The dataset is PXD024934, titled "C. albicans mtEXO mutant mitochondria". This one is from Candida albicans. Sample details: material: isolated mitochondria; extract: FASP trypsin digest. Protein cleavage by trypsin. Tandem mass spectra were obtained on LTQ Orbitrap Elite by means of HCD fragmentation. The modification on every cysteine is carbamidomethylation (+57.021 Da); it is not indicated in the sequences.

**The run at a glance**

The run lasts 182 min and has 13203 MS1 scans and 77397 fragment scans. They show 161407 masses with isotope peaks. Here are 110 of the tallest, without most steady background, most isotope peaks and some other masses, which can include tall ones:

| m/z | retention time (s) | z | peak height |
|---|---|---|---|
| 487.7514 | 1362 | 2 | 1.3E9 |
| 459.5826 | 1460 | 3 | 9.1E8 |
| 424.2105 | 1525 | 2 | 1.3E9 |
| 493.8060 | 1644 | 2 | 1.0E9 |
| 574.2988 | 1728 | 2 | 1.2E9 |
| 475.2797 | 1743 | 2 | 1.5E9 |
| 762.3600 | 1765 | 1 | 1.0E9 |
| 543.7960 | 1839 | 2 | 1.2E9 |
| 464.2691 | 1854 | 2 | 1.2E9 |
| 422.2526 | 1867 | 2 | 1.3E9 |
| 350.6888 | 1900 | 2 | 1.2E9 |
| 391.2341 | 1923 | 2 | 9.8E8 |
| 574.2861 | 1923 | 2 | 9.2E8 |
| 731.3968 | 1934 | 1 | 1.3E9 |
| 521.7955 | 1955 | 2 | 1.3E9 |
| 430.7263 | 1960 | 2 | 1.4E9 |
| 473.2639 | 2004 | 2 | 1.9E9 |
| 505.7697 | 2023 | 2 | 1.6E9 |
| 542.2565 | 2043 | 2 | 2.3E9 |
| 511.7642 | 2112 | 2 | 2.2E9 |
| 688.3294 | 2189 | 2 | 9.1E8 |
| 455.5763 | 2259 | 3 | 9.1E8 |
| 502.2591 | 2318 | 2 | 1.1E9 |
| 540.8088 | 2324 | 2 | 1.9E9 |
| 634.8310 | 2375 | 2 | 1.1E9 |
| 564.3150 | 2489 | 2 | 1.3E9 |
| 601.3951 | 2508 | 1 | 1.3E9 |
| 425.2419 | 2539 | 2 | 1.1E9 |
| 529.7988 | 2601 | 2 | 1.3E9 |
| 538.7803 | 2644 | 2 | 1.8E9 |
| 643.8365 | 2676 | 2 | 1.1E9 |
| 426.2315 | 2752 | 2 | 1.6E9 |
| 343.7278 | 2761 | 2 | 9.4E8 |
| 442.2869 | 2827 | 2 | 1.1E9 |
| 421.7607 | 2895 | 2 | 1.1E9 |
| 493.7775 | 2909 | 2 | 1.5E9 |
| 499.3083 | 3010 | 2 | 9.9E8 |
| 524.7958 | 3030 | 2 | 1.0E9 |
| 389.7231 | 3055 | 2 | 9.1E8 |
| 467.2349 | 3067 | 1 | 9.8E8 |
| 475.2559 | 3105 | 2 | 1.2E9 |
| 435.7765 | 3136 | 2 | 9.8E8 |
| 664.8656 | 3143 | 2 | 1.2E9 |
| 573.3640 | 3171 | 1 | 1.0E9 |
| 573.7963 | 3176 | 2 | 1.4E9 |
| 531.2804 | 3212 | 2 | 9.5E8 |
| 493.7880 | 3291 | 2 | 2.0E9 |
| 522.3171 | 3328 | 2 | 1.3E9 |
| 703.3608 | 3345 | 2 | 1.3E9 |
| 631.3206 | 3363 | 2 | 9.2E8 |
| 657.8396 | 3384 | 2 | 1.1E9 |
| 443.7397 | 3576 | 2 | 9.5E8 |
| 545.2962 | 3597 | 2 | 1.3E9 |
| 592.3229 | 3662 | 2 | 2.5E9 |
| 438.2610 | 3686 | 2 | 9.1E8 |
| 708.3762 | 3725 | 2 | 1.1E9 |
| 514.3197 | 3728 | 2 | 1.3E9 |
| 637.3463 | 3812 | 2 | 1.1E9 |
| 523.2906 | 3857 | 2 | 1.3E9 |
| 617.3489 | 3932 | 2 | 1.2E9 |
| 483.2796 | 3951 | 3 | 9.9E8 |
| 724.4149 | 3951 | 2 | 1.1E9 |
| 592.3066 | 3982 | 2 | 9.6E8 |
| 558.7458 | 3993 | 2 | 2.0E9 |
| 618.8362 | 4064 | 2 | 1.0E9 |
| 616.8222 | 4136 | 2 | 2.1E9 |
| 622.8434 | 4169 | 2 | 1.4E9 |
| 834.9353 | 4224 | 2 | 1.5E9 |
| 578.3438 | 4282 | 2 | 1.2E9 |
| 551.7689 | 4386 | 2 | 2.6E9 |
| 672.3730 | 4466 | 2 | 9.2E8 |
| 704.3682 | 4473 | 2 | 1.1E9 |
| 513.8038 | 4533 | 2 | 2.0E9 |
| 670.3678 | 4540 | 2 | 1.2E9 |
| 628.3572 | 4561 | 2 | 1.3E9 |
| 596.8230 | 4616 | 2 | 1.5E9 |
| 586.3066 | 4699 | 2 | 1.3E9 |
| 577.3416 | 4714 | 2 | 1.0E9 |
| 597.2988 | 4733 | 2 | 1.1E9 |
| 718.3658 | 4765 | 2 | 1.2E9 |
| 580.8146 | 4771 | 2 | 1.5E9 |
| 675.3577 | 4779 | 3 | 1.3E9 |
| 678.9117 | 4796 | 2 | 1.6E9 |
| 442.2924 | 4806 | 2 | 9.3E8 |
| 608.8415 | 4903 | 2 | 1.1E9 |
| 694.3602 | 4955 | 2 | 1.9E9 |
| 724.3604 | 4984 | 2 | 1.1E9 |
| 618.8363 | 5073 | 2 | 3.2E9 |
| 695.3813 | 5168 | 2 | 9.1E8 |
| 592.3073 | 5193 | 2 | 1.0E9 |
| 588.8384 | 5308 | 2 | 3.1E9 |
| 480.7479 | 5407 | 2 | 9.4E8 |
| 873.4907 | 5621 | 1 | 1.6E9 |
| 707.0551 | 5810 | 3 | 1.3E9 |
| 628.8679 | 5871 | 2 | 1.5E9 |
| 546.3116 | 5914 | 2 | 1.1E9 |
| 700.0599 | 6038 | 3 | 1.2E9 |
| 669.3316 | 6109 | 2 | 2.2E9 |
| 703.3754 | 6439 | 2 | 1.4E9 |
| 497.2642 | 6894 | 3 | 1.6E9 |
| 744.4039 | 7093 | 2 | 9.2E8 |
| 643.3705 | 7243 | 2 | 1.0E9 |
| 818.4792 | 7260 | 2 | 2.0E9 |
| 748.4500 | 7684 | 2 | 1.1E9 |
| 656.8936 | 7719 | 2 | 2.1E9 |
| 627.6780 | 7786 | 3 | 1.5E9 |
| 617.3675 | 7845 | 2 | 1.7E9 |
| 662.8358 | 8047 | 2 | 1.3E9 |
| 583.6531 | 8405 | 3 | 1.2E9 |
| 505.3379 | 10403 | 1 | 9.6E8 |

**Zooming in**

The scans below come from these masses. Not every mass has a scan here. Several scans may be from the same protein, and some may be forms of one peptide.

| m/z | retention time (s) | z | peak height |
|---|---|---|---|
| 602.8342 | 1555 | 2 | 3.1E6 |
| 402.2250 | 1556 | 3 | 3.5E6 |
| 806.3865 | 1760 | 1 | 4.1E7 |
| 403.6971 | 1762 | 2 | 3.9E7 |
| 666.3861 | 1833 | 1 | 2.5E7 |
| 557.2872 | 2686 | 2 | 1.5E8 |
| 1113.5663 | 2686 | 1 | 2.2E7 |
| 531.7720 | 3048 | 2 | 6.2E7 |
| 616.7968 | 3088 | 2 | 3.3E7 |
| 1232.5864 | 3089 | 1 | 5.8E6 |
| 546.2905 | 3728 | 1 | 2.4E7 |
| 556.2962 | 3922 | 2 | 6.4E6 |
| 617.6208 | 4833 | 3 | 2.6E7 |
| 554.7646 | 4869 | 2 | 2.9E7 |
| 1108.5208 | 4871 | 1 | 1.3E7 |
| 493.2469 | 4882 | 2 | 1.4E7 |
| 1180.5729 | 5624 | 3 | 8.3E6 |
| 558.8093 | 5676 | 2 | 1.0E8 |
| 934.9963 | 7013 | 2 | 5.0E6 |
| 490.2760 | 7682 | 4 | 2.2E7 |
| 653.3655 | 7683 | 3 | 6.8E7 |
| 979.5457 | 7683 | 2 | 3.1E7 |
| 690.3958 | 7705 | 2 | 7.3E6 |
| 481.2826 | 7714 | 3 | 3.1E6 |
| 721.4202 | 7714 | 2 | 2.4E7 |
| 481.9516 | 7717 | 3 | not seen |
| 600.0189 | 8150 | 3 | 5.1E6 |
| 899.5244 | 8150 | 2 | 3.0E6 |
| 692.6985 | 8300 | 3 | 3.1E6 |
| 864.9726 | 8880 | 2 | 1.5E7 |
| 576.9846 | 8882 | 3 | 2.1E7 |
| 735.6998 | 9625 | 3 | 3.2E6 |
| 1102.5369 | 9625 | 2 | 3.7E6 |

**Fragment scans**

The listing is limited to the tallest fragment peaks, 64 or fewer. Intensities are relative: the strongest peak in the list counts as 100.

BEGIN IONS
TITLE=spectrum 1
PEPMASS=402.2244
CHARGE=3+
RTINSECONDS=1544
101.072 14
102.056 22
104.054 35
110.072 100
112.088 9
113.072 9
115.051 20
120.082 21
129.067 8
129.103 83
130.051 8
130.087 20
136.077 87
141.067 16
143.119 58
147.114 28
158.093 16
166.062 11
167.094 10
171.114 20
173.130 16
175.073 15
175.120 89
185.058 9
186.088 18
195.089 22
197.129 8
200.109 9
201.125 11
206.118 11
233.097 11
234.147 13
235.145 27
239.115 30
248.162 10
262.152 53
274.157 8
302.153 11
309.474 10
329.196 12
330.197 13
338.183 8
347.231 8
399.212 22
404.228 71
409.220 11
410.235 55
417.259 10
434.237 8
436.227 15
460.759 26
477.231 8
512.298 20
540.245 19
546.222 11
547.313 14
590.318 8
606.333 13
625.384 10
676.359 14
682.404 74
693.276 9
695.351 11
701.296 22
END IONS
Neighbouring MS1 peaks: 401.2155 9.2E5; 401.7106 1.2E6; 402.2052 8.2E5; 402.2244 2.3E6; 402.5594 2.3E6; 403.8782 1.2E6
Possible sequences: {"GGAVTHGLLHSR": 0.99}
Protein: dolichyl-phosphate beta-glucosyltransferase (ALG5, A0A1D8PSA5)
Matched peaks:
- 110.07: immonium H
- 112.09: immonium R-NH3
- 115.05: b2
- 158.09: a3
- 175.12: y1
- 186.09: b3
- 200.11: y3(2+)
- 262.15: y2
- 338.18: b8-H2O(2+)
- 399.21: y3
- 409.22: AVTH internal
- 410.24: y7(2+)
- 460.76: y8(2+)
- 512.30: y4
- 625.38: y5
- 682.40: y6

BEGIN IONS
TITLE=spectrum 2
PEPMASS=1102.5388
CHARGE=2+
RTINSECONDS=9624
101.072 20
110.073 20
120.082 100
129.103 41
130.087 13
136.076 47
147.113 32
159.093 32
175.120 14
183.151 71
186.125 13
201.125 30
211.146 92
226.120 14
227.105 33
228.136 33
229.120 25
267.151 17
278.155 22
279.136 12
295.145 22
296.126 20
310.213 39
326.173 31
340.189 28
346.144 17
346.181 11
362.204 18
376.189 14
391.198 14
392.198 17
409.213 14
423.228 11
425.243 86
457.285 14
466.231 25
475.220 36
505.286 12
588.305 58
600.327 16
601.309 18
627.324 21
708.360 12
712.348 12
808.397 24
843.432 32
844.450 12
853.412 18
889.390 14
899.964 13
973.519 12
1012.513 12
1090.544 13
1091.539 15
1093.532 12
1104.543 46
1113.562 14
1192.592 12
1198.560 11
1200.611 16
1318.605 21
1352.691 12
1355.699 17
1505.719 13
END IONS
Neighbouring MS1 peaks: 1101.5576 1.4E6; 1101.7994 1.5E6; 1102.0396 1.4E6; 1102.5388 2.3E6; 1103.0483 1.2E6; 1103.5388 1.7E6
Possible sequences: {"DLFEDDLNKFLSTTSAQMK picked at isotope +1": 0.80}
Protein: Small ribosomal subunit protein mS41 (FYV4, Q5A8X7), if the peptide is right
Matched peaks:
- 101.07: immonium Q
- 120.08: immonium F
- 129.10: y1-H2O
- 130.09: y1-NH3
- 147.11: y1
- 201.13: a2
- 229.12: b2
- 278.16: y2
- 376.19: b3
- 853.41: y8
- 1093.53: precursor-NH3(2+)
- 1113.56: y10
- 1355.70: y12

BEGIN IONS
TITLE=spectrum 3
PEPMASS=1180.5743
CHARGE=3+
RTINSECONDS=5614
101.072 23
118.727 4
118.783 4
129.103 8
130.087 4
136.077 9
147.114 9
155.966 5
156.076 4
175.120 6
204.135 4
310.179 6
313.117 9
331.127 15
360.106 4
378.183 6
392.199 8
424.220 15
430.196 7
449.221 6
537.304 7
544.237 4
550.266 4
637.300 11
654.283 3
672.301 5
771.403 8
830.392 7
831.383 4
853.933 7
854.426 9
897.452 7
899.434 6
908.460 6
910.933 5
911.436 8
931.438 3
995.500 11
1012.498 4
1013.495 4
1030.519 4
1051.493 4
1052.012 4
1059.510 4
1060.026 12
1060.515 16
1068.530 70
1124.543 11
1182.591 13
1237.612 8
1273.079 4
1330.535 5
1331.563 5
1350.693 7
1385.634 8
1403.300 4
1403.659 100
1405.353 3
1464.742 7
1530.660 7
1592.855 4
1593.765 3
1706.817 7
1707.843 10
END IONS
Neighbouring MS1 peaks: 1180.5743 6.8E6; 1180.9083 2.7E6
Possible sequences: unknown

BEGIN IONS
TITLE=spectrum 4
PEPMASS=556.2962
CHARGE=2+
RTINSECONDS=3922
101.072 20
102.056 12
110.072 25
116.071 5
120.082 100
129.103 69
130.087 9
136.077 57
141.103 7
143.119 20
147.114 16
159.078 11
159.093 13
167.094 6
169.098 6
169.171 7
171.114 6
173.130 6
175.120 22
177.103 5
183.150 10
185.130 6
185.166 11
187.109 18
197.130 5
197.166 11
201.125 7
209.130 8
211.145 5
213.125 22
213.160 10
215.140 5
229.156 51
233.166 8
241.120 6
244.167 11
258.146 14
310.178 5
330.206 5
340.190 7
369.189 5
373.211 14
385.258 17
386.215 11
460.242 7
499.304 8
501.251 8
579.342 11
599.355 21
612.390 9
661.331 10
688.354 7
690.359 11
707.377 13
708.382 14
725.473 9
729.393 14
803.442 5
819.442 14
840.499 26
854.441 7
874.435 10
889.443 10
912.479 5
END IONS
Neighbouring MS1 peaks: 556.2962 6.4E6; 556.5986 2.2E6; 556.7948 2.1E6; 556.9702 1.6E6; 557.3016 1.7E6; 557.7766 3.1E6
Possible sequences: {"TGVFPSNYVK": 0.30, "GLQYFVQEK": 0.25}
More than one sequence is compatible with the scan.
Matched peaks (top candidate):
- 120.08: immonium F
- 129.10: y1-H2O
- 130.09: y1-NH3
- 136.08: immonium Y
- 147.11: y1
- 159.08: b2
- 229.16: y2-NH3
- 258.15: b3
- 707.38: y6
- 854.44: y7

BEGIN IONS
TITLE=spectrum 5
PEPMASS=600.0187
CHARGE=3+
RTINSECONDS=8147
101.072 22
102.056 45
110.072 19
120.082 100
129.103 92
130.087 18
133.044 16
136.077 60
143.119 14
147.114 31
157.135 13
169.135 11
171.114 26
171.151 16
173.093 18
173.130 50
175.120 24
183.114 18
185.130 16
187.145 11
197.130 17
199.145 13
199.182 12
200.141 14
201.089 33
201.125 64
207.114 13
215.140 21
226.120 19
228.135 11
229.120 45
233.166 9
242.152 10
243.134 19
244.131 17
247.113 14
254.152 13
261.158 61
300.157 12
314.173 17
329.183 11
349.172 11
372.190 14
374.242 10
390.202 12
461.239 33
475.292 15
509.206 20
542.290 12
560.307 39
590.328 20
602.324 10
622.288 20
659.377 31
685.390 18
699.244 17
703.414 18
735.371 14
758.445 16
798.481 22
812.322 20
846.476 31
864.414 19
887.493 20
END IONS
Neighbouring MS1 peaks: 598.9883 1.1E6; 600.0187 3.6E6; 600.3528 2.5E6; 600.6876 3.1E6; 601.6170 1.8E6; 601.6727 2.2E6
Possible sequences: {"IDKLTNLLEVVVAENK": 0.99}
Protein: Calcium channel YVC1 (YVC1, Q5A2J7)
Matched peaks:
- 102.06: immonium E
- 129.10: y1-H2O
- 130.09: y1-NH3
- 147.11: y1
- 201.13: a2
- 229.12: b2
- 244.13: y2-NH3
- 261.16: y2
- 300.16: VAE internal
- 329.18: LTN internal
- 372.19: y3-H2O
- 390.20: y3
- 461.24: y4
- 560.31: y5
- 659.38: y6
- 685.39: b6
- 758.45: y7
- 798.48: b7
- 887.49: y8

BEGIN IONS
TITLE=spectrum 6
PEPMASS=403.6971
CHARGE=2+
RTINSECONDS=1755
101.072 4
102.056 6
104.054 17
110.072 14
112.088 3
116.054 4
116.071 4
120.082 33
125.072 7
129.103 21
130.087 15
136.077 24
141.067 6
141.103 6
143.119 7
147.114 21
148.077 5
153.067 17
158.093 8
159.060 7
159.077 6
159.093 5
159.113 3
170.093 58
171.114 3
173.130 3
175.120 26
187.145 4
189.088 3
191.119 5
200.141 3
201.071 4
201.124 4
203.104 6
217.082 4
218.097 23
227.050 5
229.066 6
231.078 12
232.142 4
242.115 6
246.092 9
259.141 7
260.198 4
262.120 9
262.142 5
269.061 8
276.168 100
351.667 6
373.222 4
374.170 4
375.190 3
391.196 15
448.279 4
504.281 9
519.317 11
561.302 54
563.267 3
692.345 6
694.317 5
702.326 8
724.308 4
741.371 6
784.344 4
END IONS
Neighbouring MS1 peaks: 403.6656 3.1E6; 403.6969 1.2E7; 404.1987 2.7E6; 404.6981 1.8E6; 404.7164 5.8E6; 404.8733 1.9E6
Possible sequences: {"NMGIDTR": 0.99}
Protein: Small ribosomal subunit protein mS41 (FYV4, Q5A8X7)
Matched peaks:
- 104.05: immonium M
- 112.09: immonium R-NH3
- 158.09: y1-NH3
- 175.12: y1
- 218.10: a2
- 229.07: b2-NH3
- 246.09: b2
- 259.14: y2-NH3
- 276.17: y2
- 374.17: y3-NH3
- 391.20: y3
- 504.28: y4
- 561.30: y5
- 692.35: y6

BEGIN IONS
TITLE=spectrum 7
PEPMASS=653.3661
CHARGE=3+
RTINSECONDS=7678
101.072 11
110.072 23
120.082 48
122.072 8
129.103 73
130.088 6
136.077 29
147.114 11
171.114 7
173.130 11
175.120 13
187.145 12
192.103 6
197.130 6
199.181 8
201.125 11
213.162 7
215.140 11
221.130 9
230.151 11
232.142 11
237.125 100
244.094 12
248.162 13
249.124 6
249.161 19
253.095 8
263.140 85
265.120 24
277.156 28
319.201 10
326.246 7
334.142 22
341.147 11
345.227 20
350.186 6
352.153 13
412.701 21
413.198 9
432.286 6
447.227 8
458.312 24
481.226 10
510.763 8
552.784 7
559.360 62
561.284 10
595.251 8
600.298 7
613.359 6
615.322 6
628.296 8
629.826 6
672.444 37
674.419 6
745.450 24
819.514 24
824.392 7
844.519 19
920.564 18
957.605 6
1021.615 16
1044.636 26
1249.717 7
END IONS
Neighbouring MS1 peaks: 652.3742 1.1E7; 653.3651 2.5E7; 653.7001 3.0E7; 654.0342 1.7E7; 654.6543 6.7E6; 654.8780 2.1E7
Possible sequences: {"TKENVHDLTTFLTLIGR": 0.98}
Protein: Small ribosomal subunit protein mS41 (FYV4, Q5A8X7)
Matched peaks:
- 110.07: immonium H
- 120.08: immonium F
- 171.11: IG internal
- 175.12: y1
- 187.15: LT-CO internal
- 197.13: LT-H2O internal
- 215.14: LT internal
- 221.13: TF-CO internal
- 230.15: b2
- 232.14: y2
- 237.13: b4(2+)
- 244.09: EN internal
- 249.12: TF internal
- 253.10: HD internal
- 345.23: y3
- 412.70: b7(2+)
- 458.31: y4
- 510.76: b9-H2O(2+)
- 559.36: y5
- 561.28: b10-H2O(2+)
- 672.44: y6
- 819.51: y7
- 824.39: b7
- 920.56: y8
- 1021.62: y9
- 1249.72: y11

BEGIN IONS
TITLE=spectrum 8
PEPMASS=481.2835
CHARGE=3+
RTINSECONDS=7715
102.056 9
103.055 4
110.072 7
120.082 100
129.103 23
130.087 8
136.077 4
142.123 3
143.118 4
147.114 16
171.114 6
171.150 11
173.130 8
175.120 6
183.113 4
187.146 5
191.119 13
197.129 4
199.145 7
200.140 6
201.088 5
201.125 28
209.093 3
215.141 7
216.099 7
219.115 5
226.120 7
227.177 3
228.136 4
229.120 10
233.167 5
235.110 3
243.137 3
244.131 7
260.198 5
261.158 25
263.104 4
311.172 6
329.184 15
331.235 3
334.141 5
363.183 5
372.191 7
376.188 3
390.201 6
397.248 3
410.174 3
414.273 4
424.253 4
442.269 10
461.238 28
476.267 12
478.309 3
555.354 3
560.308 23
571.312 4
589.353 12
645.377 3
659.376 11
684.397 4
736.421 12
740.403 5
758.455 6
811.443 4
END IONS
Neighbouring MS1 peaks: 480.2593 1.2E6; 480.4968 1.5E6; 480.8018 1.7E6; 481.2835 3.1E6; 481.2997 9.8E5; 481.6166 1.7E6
Against scan 5, this peptide measures about 356.21 Da lighter. Shared peaks include scan 5's y1, y2, y3, y4, y5 and y6. Shifted by that mass: scan 5's b6 to 329.18 (b3 here), b7 to 442.27 (b4 here).
Possible sequences: {"LTNLLEVVVAENK": 0.99}
Protein: Calcium channel YVC1 (YVC1, Q5A2J7)
Matched peaks:
- 102.06: immonium E
- 129.10: y1-H2O
- 130.09: y1-NH3
- 147.11: y1
- 187.15: a2
- 197.13: b2-H2O
- 215.14: b2
- 244.13: y2-NH3
- 261.16: y2
- 311.17: b3-H2O
- 329.18: b3
- 372.19: y3-H2O
- 390.20: y3
- 414.27: a4
- 442.27: b4
- 461.24: y4
- 555.35: b5
- 560.31: y5
- 659.38: y6
- 684.40: b6
Likely also present: FAFDFALK [z=2] - b2 219.12, y2 260.20, y3 331.24, y4 478.31, y6 740.40, y7 811.44

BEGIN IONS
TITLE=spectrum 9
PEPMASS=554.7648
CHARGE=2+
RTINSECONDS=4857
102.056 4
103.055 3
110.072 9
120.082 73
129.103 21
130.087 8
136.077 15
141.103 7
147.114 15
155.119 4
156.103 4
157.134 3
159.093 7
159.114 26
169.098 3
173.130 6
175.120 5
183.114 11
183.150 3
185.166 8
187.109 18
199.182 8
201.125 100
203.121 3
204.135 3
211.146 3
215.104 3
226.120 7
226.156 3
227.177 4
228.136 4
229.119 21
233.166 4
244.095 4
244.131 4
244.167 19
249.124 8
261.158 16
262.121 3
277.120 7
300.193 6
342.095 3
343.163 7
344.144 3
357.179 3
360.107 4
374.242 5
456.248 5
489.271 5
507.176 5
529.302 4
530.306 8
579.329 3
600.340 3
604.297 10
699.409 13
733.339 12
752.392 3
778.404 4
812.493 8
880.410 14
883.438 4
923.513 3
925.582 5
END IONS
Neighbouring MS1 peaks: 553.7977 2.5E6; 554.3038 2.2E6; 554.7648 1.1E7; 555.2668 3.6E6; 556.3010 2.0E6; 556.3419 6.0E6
Possible sequences: {"DLFEDDLNK": 0.99}
Protein: Small ribosomal subunit protein mS41 (FYV4, Q5A8X7)
Matched peaks:
- 102.06: immonium E
- 120.08: immonium F
- 129.10: y1-H2O
- 130.09: y1-NH3
- 147.11: y1
- 201.13: a2
- 228.14: LN internal
- 229.12: b2
- 244.13: y2-NH3
- 249.12: FE-CO internal
- 261.16: y2
- 277.12: FE internal
- 342.10: EDD-H2O internal
- 343.16: DLN internal
- 344.14: DDL internal
- 360.11: EDD internal
- 374.24: y3
- 489.27: y4
- 507.18: FEDD internal
- 604.30: y5
- 733.34: y6
- 880.41: y7

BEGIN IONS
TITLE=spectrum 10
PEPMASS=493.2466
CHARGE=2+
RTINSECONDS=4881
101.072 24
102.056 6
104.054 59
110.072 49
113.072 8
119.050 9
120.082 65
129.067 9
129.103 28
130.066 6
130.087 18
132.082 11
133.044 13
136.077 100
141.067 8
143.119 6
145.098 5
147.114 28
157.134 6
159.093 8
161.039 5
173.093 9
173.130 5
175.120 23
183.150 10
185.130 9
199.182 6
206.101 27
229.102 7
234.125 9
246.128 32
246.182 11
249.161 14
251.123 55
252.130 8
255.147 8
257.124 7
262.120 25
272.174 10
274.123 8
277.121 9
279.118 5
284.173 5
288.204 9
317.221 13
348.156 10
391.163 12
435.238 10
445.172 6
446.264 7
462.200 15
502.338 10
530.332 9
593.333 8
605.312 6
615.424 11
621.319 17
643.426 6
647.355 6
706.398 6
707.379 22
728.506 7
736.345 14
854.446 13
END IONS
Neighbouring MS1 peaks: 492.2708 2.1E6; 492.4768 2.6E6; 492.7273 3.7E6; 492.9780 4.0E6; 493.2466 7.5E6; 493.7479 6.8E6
Possible sequences: {"MFNFEAVK": 0.99}
Protein: dolichyl-phosphate beta-glucosyltransferase (ALG5, A0A1D8PSA5)
Matched peaks:
- 102.06: immonium E
- 104.05: immonium M
- 120.08: immonium F
- 129.10: y1-H2O
- 130.09: y1-NH3
- 147.11: y1
- 246.18: y2
- 251.12: a2
- 279.12: b2
- 317.22: y3
- 348.16: FEA internal
- 391.16: NFE internal
- 446.26: y4
- 462.20: NFEA internal
- 593.33: y5
- 707.38: y6
- 854.45: y7

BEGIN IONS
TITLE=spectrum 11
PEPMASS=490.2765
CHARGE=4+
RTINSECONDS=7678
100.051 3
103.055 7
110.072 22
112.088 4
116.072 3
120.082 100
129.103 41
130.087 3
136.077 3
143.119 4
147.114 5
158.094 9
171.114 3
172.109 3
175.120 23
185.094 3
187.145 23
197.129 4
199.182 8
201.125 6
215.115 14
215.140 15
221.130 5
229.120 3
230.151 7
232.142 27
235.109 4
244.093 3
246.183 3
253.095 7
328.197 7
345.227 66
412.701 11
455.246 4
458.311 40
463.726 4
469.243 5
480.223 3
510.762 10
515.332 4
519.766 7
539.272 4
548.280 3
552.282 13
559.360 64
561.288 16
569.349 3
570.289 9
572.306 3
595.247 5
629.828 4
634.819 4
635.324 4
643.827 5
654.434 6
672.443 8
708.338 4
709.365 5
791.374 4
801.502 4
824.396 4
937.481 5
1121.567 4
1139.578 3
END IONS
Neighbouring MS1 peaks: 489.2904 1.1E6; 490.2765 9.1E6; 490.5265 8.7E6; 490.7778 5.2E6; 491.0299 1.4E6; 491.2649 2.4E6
The same neutral mass as scan 7, at another charge and at about the same time. Recurring here: scan 7's b7, b7(2+), y1, y2, y3, y4, y5 and y6.
Possible sequences: {"TKENVHDLTTFLTLIGR": 0.98}
Protein: Small ribosomal subunit protein mS41 (FYV4, Q5A8X7)
Matched peaks:
- 110.07: immonium H
- 112.09: immonium R-NH3
- 120.08: immonium F
- 143.12: IG-CO internal
- 158.09: y1-NH3
- 171.11: IG internal
- 175.12: y1
- 187.15: LT-CO internal
- 197.13: LT-H2O internal
- 201.13: DL-CO internal
- 215.12: y2-NH3
- 215.14: LT internal
- 229.12: DL internal
- 230.15: b2
- 232.14: y2
- 244.09: EN internal
- 253.10: HD internal
- 328.20: y3-NH3
- 345.23: y3
- 412.70: b7(2+)
- 458.31: y4
- 469.24: b8(2+)
- 480.22: ENVH internal
- 510.76: b9-H2O(2+)
- 519.77: b9(2+)
- 559.36: y5
- 561.29: b10-H2O(2+)
- 570.29: b10(2+)
- 572.31: b5
- 634.82: b11-H2O(2+)
- 635.32: b11-H2O(2+)+i
- 643.83: b11(2+)
- 654.43: y6-H2O
- 672.44: y6
- 709.37: b6
- 801.50: y7-H2O
- 824.40: b7
- 937.48: b8
- 1121.57: b10-H2O
- 1139.58: b10

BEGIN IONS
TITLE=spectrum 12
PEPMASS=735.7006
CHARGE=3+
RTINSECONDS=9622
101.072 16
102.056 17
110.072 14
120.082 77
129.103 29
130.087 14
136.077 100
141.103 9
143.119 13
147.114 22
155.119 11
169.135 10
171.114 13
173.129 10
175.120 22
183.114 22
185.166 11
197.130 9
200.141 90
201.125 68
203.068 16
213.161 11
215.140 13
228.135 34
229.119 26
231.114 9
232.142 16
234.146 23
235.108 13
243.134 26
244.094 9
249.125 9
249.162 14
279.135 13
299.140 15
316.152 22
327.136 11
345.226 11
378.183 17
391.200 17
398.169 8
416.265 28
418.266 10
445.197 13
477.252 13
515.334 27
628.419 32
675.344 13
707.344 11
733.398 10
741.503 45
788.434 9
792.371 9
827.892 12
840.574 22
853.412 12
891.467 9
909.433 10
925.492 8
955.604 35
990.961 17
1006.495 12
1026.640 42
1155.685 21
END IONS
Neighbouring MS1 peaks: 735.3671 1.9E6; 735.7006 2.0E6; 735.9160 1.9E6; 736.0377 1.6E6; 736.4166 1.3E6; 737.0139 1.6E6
Possible sequences: {"DLFEDDLNKFLSTTSAQMK picked at isotope +2": 0.50}
Protein: Small ribosomal subunit protein mS41 (FYV4, Q5A8X7), if the peptide is right
Matched peaks:
- 101.07: immonium Q
- 102.06: immonium E
- 120.08: immonium F
- 129.10: y1-H2O
- 130.09: y1-NH3
- 147.11: y1
- 201.13: a2
- 229.12: b2
- 477.25: y4
- 853.41: y8

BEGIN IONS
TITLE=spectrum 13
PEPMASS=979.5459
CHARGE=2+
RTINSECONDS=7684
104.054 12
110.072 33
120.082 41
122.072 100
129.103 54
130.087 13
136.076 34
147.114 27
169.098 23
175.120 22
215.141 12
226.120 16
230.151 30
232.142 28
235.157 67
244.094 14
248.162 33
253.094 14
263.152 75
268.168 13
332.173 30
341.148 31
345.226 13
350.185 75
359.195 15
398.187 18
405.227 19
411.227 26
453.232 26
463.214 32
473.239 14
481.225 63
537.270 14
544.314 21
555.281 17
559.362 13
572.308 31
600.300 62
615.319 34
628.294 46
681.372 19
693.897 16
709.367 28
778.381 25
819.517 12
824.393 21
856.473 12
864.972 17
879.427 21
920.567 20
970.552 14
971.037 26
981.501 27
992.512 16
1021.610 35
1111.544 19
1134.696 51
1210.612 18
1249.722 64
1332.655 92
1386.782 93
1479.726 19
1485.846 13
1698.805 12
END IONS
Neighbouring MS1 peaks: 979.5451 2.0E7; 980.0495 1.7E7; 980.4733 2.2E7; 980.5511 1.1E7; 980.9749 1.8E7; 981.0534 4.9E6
The same neutral mass as scan 11, in a different charge state and at about the same time. Recurring here: scan 11's b2, b5, b6, b7, y1, y2, y3 and y5.
Possible sequences: {"TKENVHDLTTFLTLIGR": 0.99}
Protein: Small ribosomal subunit protein mS41 (FYV4, Q5A8X7)
Matched peaks:
- 110.07: immonium H
- 120.08: immonium F
- 175.12: y1
- 230.15: b2
- 232.14: y2
- 345.23: y3
- 359.20: b3
- 473.24: b4
- 544.31: a5
- 555.28: b5-NH3
- 559.36: y5
- 572.31: b5
- 681.37: a6
- 693.90: y12(2+)
- 709.37: b6
- 819.52: y7
- 824.39: b7
- 864.97: y15(2+)
- 920.57: y8
- 971.04: precursor-NH3(2+)
- 1021.61: y9
- 1134.70: y10
- 1249.72: y11
- 1386.78: y12
- 1485.85: y13

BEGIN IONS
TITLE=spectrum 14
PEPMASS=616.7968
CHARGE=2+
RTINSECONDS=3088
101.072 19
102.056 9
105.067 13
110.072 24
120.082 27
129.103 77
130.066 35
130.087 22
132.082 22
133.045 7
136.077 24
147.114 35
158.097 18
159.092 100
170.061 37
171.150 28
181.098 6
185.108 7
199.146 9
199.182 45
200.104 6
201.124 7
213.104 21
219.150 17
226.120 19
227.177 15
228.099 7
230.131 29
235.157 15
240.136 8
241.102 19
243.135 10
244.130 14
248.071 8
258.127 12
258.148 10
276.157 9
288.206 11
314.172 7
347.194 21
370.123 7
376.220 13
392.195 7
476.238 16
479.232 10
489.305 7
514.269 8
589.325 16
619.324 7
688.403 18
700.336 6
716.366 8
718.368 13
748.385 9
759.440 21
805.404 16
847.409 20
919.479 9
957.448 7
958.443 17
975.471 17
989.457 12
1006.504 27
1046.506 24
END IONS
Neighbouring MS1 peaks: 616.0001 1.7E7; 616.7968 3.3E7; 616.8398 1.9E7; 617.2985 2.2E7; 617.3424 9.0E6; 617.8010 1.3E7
Possible sequences: {"WAQEELEAEK": 0.99}
Protein: Small ribosomal subunit protein mS41 (FYV4, Q5A8X7)
Matched peaks:
- 101.07: immonium Q
- 102.06: immonium E
- 129.10: y1-H2O
- 130.09: y1-NH3
- 147.11: y1
- 159.09: immonium W
- 230.13: a2
- 258.13: b2
- 258.15: y2-H2O
- 276.16: y2
- 314.17: LEA internal
- 347.19: y3
- 476.24: y4
- 479.23: y8-H2O(2+)
- 589.33: y5
- 718.37: y6
- 847.41: y7
- 958.44: y8-NH3
- 975.47: y8
- 1046.51: y9

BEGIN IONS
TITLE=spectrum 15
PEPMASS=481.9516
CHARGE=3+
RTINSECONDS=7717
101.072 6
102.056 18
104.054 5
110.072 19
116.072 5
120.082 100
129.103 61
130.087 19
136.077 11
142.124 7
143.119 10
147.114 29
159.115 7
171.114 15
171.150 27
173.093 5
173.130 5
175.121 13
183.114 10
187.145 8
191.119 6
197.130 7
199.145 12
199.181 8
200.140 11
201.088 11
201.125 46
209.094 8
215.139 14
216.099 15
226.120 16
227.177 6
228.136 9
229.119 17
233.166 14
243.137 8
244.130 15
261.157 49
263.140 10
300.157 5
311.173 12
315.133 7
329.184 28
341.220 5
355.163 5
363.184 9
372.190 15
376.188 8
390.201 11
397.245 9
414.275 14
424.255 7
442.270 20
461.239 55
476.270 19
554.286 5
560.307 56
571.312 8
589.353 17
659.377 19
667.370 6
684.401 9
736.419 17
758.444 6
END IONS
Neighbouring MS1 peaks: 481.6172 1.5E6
Possible sequences: {"LTNLLEVVVAENK picked at isotope +2": 0.99}
Protein: Calcium channel YVC1 (YVC1, Q5A2J7)
Matched peaks:
- 102.06: immonium E
- 129.10: y1-H2O
- 130.09: y1-NH3
- 147.11: y1
- 187.15: a2
- 197.13: b2-H2O
- 215.14: b2
- 244.13: y2-NH3
- 261.16: y2
- 300.16: VAE internal
- 311.17: b3-H2O
- 315.13: AEN internal
- 329.18: b3
- 341.22: NLL internal
- 372.19: y3-H2O
- 390.20: y3
- 414.28: a4
- 424.26: b4-H2O
- 442.27: b4
- 461.24: y4
- 560.31: y5
- 659.38: y6
- 667.37: b6-NH3
- 684.40: b6
- 758.44: y7

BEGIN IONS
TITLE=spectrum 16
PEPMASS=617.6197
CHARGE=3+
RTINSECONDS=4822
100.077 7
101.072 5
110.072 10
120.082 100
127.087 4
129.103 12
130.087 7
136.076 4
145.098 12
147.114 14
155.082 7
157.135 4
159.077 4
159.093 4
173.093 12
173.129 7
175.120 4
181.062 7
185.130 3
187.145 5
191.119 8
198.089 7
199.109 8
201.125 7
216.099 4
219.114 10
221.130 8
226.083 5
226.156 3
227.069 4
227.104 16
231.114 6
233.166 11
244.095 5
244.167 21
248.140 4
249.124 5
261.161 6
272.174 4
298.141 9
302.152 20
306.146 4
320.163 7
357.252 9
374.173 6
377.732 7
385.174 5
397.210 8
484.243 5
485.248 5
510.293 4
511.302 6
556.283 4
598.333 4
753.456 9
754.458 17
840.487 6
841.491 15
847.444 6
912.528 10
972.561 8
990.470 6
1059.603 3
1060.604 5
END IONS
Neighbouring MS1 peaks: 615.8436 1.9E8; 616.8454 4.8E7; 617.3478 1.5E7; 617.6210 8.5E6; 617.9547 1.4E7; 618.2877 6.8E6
Possible sequences: {"QDPEFMINTHQFSEK": 0.60}
Protein: Calcium channel YVC1 (YVC1, Q5A2J7), if the peptide is right
Matched peaks:
- 101.07: a1
- 110.07: immonium H
- 120.08: immonium F
- 129.10: y1-H2O
- 130.09: y1-NH3
- 147.11: y1
- 173.09: y3-H2O(2+)
- 216.10: a2
- 226.08: b2-H2O
- 227.07: b2-NH3
- 244.10: b2
- 374.17: PEF internal
- 990.47: y8

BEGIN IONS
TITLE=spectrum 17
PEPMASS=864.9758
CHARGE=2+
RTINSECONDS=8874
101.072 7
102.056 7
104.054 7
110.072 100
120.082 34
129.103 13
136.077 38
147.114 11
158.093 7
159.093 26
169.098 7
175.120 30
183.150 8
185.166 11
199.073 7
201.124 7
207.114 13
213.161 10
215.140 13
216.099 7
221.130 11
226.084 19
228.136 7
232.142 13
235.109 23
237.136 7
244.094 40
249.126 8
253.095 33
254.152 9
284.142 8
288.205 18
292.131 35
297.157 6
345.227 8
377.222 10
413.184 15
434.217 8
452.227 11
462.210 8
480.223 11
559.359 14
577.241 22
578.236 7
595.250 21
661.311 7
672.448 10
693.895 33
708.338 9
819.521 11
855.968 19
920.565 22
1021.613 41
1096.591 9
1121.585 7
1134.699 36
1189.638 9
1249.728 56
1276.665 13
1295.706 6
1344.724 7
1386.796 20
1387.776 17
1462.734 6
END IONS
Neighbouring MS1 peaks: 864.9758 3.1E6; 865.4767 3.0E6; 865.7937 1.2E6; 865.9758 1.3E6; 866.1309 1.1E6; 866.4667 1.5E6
Relative to scan 7, this peptide measures about 229.14 Da lighter. Shared peaks include scan 7's y2, y3, y5, y6, y7, y8, y9 and y11. Moved by the same mass: scan 7's b7 to 595.25 (b5 here).
Possible sequences: {"ENVHDLTTFLTLIGR": 0.99}
Protein: Small ribosomal subunit protein mS41 (FYV4, Q5A8X7)
Matched peaks:
- 102.06: a1
- 110.07: immonium H
- 120.08: immonium F
- 158.09: y1-NH3
- 175.12: y1
- 215.14: LT internal
- 216.10: a2
- 221.13: TF-CO internal
- 226.08: b2-H2O
- 232.14: y2
- 237.14: VH internal
- 244.09: b2
- 249.13: TF internal
- 253.10: HD internal
- 345.23: y3
- 452.23: a4
- 462.21: b4-H2O
- 480.22: b4
- 559.36: y5
- 577.24: b5-H2O
- 595.25: b5
- 672.45: y6
- 693.90: y12(2+)
- 708.34: b6
- 819.52: y7
- 855.97: precursor-H2O(2+)
- 920.57: y8
- 1021.61: y9
- 1134.70: y10
- 1249.73: y11
- 1386.80: y12

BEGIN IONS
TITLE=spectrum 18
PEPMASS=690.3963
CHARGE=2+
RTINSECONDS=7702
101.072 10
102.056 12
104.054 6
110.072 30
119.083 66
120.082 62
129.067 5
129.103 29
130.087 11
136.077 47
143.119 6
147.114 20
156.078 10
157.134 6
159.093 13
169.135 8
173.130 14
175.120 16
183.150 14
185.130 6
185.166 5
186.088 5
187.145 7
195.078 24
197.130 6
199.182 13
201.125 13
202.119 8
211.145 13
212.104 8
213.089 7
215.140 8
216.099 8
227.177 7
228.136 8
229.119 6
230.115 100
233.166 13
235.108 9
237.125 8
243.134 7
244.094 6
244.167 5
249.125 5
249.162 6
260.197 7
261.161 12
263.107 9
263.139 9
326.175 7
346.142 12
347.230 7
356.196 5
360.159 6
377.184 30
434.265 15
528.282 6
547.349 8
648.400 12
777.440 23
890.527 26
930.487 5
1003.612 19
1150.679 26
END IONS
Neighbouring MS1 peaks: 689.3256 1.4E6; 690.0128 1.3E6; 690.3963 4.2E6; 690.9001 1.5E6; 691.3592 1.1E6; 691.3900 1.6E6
Possible sequences: {"TQFLIETISSLK": 0.99}
Protein: Sgd1p (SGD1, A0A1D8PSJ3)
Matched peaks:
- 101.07: immonium Q
- 102.06: immonium E
- 120.08: immonium F
- 129.10: y1-H2O
- 130.09: y1-NH3
- 147.11: y1
- 173.13: IS-CO internal
- 187.15: TI-CO internal
- 197.13: TI-H2O internal
- 199.18: LI-CO internal
- 201.13: IS internal
- 202.12: a2
- 212.10: b2-H2O
- 213.09: b2-NH3
- 215.14: TI internal
- 227.18: LI internal
- 230.12: b2
- 233.17: FL-CO internal
- 243.13: IE internal
- 260.20: y2
- 261.16: FL internal
- 347.23: y3
- 360.16: b3-NH3
- 377.18: b3
- 434.27: y4
- 547.35: y5
- 648.40: y6
- 777.44: y7
- 890.53: y8
- 1003.61: y9
- 1150.68: y10

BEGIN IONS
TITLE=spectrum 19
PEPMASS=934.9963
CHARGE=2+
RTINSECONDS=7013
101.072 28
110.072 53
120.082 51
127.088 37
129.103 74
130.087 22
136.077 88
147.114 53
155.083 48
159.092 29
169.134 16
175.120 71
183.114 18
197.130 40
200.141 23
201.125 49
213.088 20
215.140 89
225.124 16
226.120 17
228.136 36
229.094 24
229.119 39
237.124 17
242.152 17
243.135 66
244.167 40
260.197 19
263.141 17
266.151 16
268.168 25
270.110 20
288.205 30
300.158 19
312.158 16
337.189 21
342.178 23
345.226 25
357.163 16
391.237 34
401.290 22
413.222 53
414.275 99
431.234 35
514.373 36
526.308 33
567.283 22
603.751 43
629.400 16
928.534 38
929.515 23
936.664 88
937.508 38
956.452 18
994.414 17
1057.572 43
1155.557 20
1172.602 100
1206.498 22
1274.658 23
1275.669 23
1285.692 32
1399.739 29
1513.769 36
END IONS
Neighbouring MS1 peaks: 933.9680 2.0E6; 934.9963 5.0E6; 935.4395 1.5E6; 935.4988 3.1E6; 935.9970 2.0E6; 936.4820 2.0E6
Possible sequences: {"ELINNLDENNADLLLR": 0.99}
Protein: Sgd1p (SGD1, A0A1D8PSJ3)
Matched peaks:
- 175.12: y1
- 215.14: a2
- 225.12: b2-H2O
- 243.14: b2
- 288.21: y2
- 300.16: ADL internal
- 342.18: INN internal
- 401.29: y3
- 514.37: y4
- 567.28: b5-NH3
- 629.40: y5
- 928.53: y8
- 1057.57: y9
- 1155.56: y10-NH3
- 1172.60: y10
- 1285.69: y11
- 1399.74: y12
- 1513.77: y13

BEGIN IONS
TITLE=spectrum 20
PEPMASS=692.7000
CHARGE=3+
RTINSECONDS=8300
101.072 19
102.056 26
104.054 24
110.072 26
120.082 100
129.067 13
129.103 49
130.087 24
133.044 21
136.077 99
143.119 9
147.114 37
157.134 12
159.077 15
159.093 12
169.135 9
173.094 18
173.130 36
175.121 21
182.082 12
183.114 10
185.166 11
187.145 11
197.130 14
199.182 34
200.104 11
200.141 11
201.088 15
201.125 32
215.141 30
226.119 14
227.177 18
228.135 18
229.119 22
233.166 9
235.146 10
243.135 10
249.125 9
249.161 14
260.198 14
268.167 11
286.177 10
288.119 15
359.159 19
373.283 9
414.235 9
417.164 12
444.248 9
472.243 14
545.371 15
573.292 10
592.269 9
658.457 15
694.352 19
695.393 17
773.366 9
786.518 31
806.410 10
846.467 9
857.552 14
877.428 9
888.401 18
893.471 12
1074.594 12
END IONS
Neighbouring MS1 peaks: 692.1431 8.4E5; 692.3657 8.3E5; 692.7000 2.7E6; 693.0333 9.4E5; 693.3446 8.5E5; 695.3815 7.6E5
Possible sequences: no confident match

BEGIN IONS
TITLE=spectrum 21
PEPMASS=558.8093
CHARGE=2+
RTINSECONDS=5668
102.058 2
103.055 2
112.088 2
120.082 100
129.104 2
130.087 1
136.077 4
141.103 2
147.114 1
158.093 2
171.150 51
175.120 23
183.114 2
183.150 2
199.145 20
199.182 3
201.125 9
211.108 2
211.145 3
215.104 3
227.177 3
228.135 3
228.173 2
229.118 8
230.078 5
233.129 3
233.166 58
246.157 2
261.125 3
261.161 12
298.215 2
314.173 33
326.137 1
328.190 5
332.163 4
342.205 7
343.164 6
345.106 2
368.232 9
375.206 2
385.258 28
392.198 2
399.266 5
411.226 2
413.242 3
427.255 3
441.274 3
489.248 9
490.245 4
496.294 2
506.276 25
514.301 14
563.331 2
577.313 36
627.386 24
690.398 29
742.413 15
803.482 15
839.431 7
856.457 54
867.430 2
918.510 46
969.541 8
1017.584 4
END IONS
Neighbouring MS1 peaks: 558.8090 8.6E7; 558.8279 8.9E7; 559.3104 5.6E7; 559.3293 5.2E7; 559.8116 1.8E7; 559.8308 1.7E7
Possible sequences: {"FLNDLEPLR": 0.99}
Protein: Small ribosomal subunit protein mS41 (FYV4, Q5A8X7)
Matched peaks:
- 112.09: immonium R-NH3
- 120.08: immonium F
- 158.09: y1-NH3
- 175.12: y1
- 183.15: PL-CO internal
- 201.13: DL-CO internal
- 211.15: PL internal
- 228.14: LN internal
- 229.12: DL internal
- 230.08: ND internal
- 233.17: a2
- 261.16: b2
- 343.16: LND internal
- 368.23: y3-NH3
- 375.21: b3
- 385.26: y3
- 496.29: y4-H2O
- 514.30: y4
- 627.39: y5
- 742.41: y6
- 839.43: y7-NH3
- 856.46: y7
- 969.54: y8

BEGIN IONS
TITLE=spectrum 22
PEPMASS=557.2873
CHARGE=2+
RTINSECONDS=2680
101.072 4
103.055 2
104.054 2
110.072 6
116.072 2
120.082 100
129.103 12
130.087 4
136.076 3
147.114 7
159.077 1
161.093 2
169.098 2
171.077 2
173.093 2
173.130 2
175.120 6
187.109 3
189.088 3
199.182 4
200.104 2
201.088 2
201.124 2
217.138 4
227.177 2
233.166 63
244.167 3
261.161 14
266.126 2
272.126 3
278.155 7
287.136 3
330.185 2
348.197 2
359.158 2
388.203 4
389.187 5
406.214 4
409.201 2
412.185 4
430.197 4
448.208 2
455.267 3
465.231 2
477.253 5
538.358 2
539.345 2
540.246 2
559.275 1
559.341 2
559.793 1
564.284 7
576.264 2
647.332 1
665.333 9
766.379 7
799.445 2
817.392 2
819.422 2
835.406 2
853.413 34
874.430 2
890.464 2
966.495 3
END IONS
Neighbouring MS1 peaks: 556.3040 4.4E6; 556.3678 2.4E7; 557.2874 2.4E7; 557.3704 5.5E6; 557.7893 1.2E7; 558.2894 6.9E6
Possible sequences: {"FLSTTSAQMK": 0.99}
Protein: Small ribosomal subunit protein mS41 (FYV4, Q5A8X7)
Matched peaks:
- 101.07: immonium Q
- 104.05: immonium M
- 120.08: immonium F
- 129.10: y1-H2O
- 130.09: y1-NH3
- 147.11: y1
- 159.08: SA internal
- 161.09: ST-CO internal
- 171.08: ST-H2O internal
- 173.13: LS-CO internal
- 189.09: ST internal
- 200.10: AQ internal
- 201.12: LS internal
- 233.17: a2
- 261.16: b2
- 278.16: y2
- 287.14: SAQ internal
- 330.19: b3-H2O
- 348.20: b3
- 388.20: y3-H2O
- 389.19: y3-NH3
- 406.21: y3
- 477.25: y4
- 564.28: y5
- 665.33: y6
- 766.38: y7
- 835.41: y8-H2O
- 853.41: y8
- 966.50: y9

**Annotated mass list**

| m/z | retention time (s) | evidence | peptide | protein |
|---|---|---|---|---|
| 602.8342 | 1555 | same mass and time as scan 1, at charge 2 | GGAVTHGLLHSR | ALG5 |
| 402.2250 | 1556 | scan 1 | GGAVTHGLLHSR | ALG5 |
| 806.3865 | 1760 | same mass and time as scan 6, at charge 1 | NMGIDTR | FYV4 |
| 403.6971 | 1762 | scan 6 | NMGIDTR | FYV4 |
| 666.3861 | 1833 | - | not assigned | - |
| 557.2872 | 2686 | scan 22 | FLSTTSAQMK | FYV4 |
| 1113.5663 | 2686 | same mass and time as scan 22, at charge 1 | FLSTTSAQMK | FYV4 |
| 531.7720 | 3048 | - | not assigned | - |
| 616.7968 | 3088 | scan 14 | WAQEELEAEK | FYV4 |
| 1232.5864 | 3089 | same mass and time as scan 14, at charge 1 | WAQEELEAEK | FYV4 |
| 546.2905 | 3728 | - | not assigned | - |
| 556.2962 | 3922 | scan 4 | TGVFPSNYVK (only a guess) | - |
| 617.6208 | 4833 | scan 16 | QDPEFMINTHQFSEK (uncertain) | YVC1, if the peptide is right |
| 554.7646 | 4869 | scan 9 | DLFEDDLNK | FYV4 |
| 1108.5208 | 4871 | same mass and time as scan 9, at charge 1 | DLFEDDLNK | FYV4 |
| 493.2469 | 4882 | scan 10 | MFNFEAVK | ALG5 |
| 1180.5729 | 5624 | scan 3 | not assigned | - |
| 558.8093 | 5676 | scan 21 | FLNDLEPLR | FYV4 |
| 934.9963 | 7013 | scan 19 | ELINNLDENNADLLLR | SGD1 |
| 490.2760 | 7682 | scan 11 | TKENVHDLTTFLTLIGR | FYV4 |
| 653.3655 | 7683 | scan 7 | TKENVHDLTTFLTLIGR | FYV4 |
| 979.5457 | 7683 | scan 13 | TKENVHDLTTFLTLIGR | FYV4 |
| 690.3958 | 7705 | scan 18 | TQFLIETISSLK | SGD1 |
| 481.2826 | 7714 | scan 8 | LTNLLEVVVAENK | YVC1 |
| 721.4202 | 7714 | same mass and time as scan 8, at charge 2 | LTNLLEVVVAENK | YVC1 |
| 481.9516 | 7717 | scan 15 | LTNLLEVVVAENK picked at isotope +2 | YVC1 |
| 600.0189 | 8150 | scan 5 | IDKLTNLLEVVVAENK | YVC1 |
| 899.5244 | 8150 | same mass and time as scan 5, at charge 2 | IDKLTNLLEVVVAENK | YVC1 |
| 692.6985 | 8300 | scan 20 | not assigned | - |
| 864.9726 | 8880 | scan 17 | ENVHDLTTFLTLIGR | FYV4 |
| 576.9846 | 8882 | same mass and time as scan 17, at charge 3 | ENVHDLTTFLTLIGR | FYV4 |
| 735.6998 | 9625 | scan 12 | DLFEDDLNKFLSTTSAQMK picked at isotope +2 (uncertain) | FYV4, if the peptide is right |
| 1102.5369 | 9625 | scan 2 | DLFEDDLNKFLSTTSAQMK picked at isotope +1 (uncertain) | FYV4, if the peptide is right |

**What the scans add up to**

- Scans 1 and 10: 2 peptides of dolichyl-phosphate beta-glucosyltransferase (ALG5, A0A1D8PSA5). These scans cover residues 141-152 and 235-242 of its 323 residues.
- Scans 5, 8 and 15: 2 peptides of Calcium channel YVC1 (YVC1, Q5A2J7). These scans cover residues 650-665 of its 675 residues. Scan 16 may belong here too.
- Scans 6, 7, 9, 11, 13, 14, 17, 21 and 22: 7 peptides of Small ribosomal subunit protein mS41 (FYV4, Q5A8X7). These scans cover residues 53-69, 76-101, 113-121 and 155-164 of its 170 residues. Scans 2 and 12 may belong here too.
- Scans 18 and 19: 2 peptides of Sgd1p (SGD1, A0A1D8PSJ3). These scans cover residues 601-616 and 656-667 of its 1011 residues.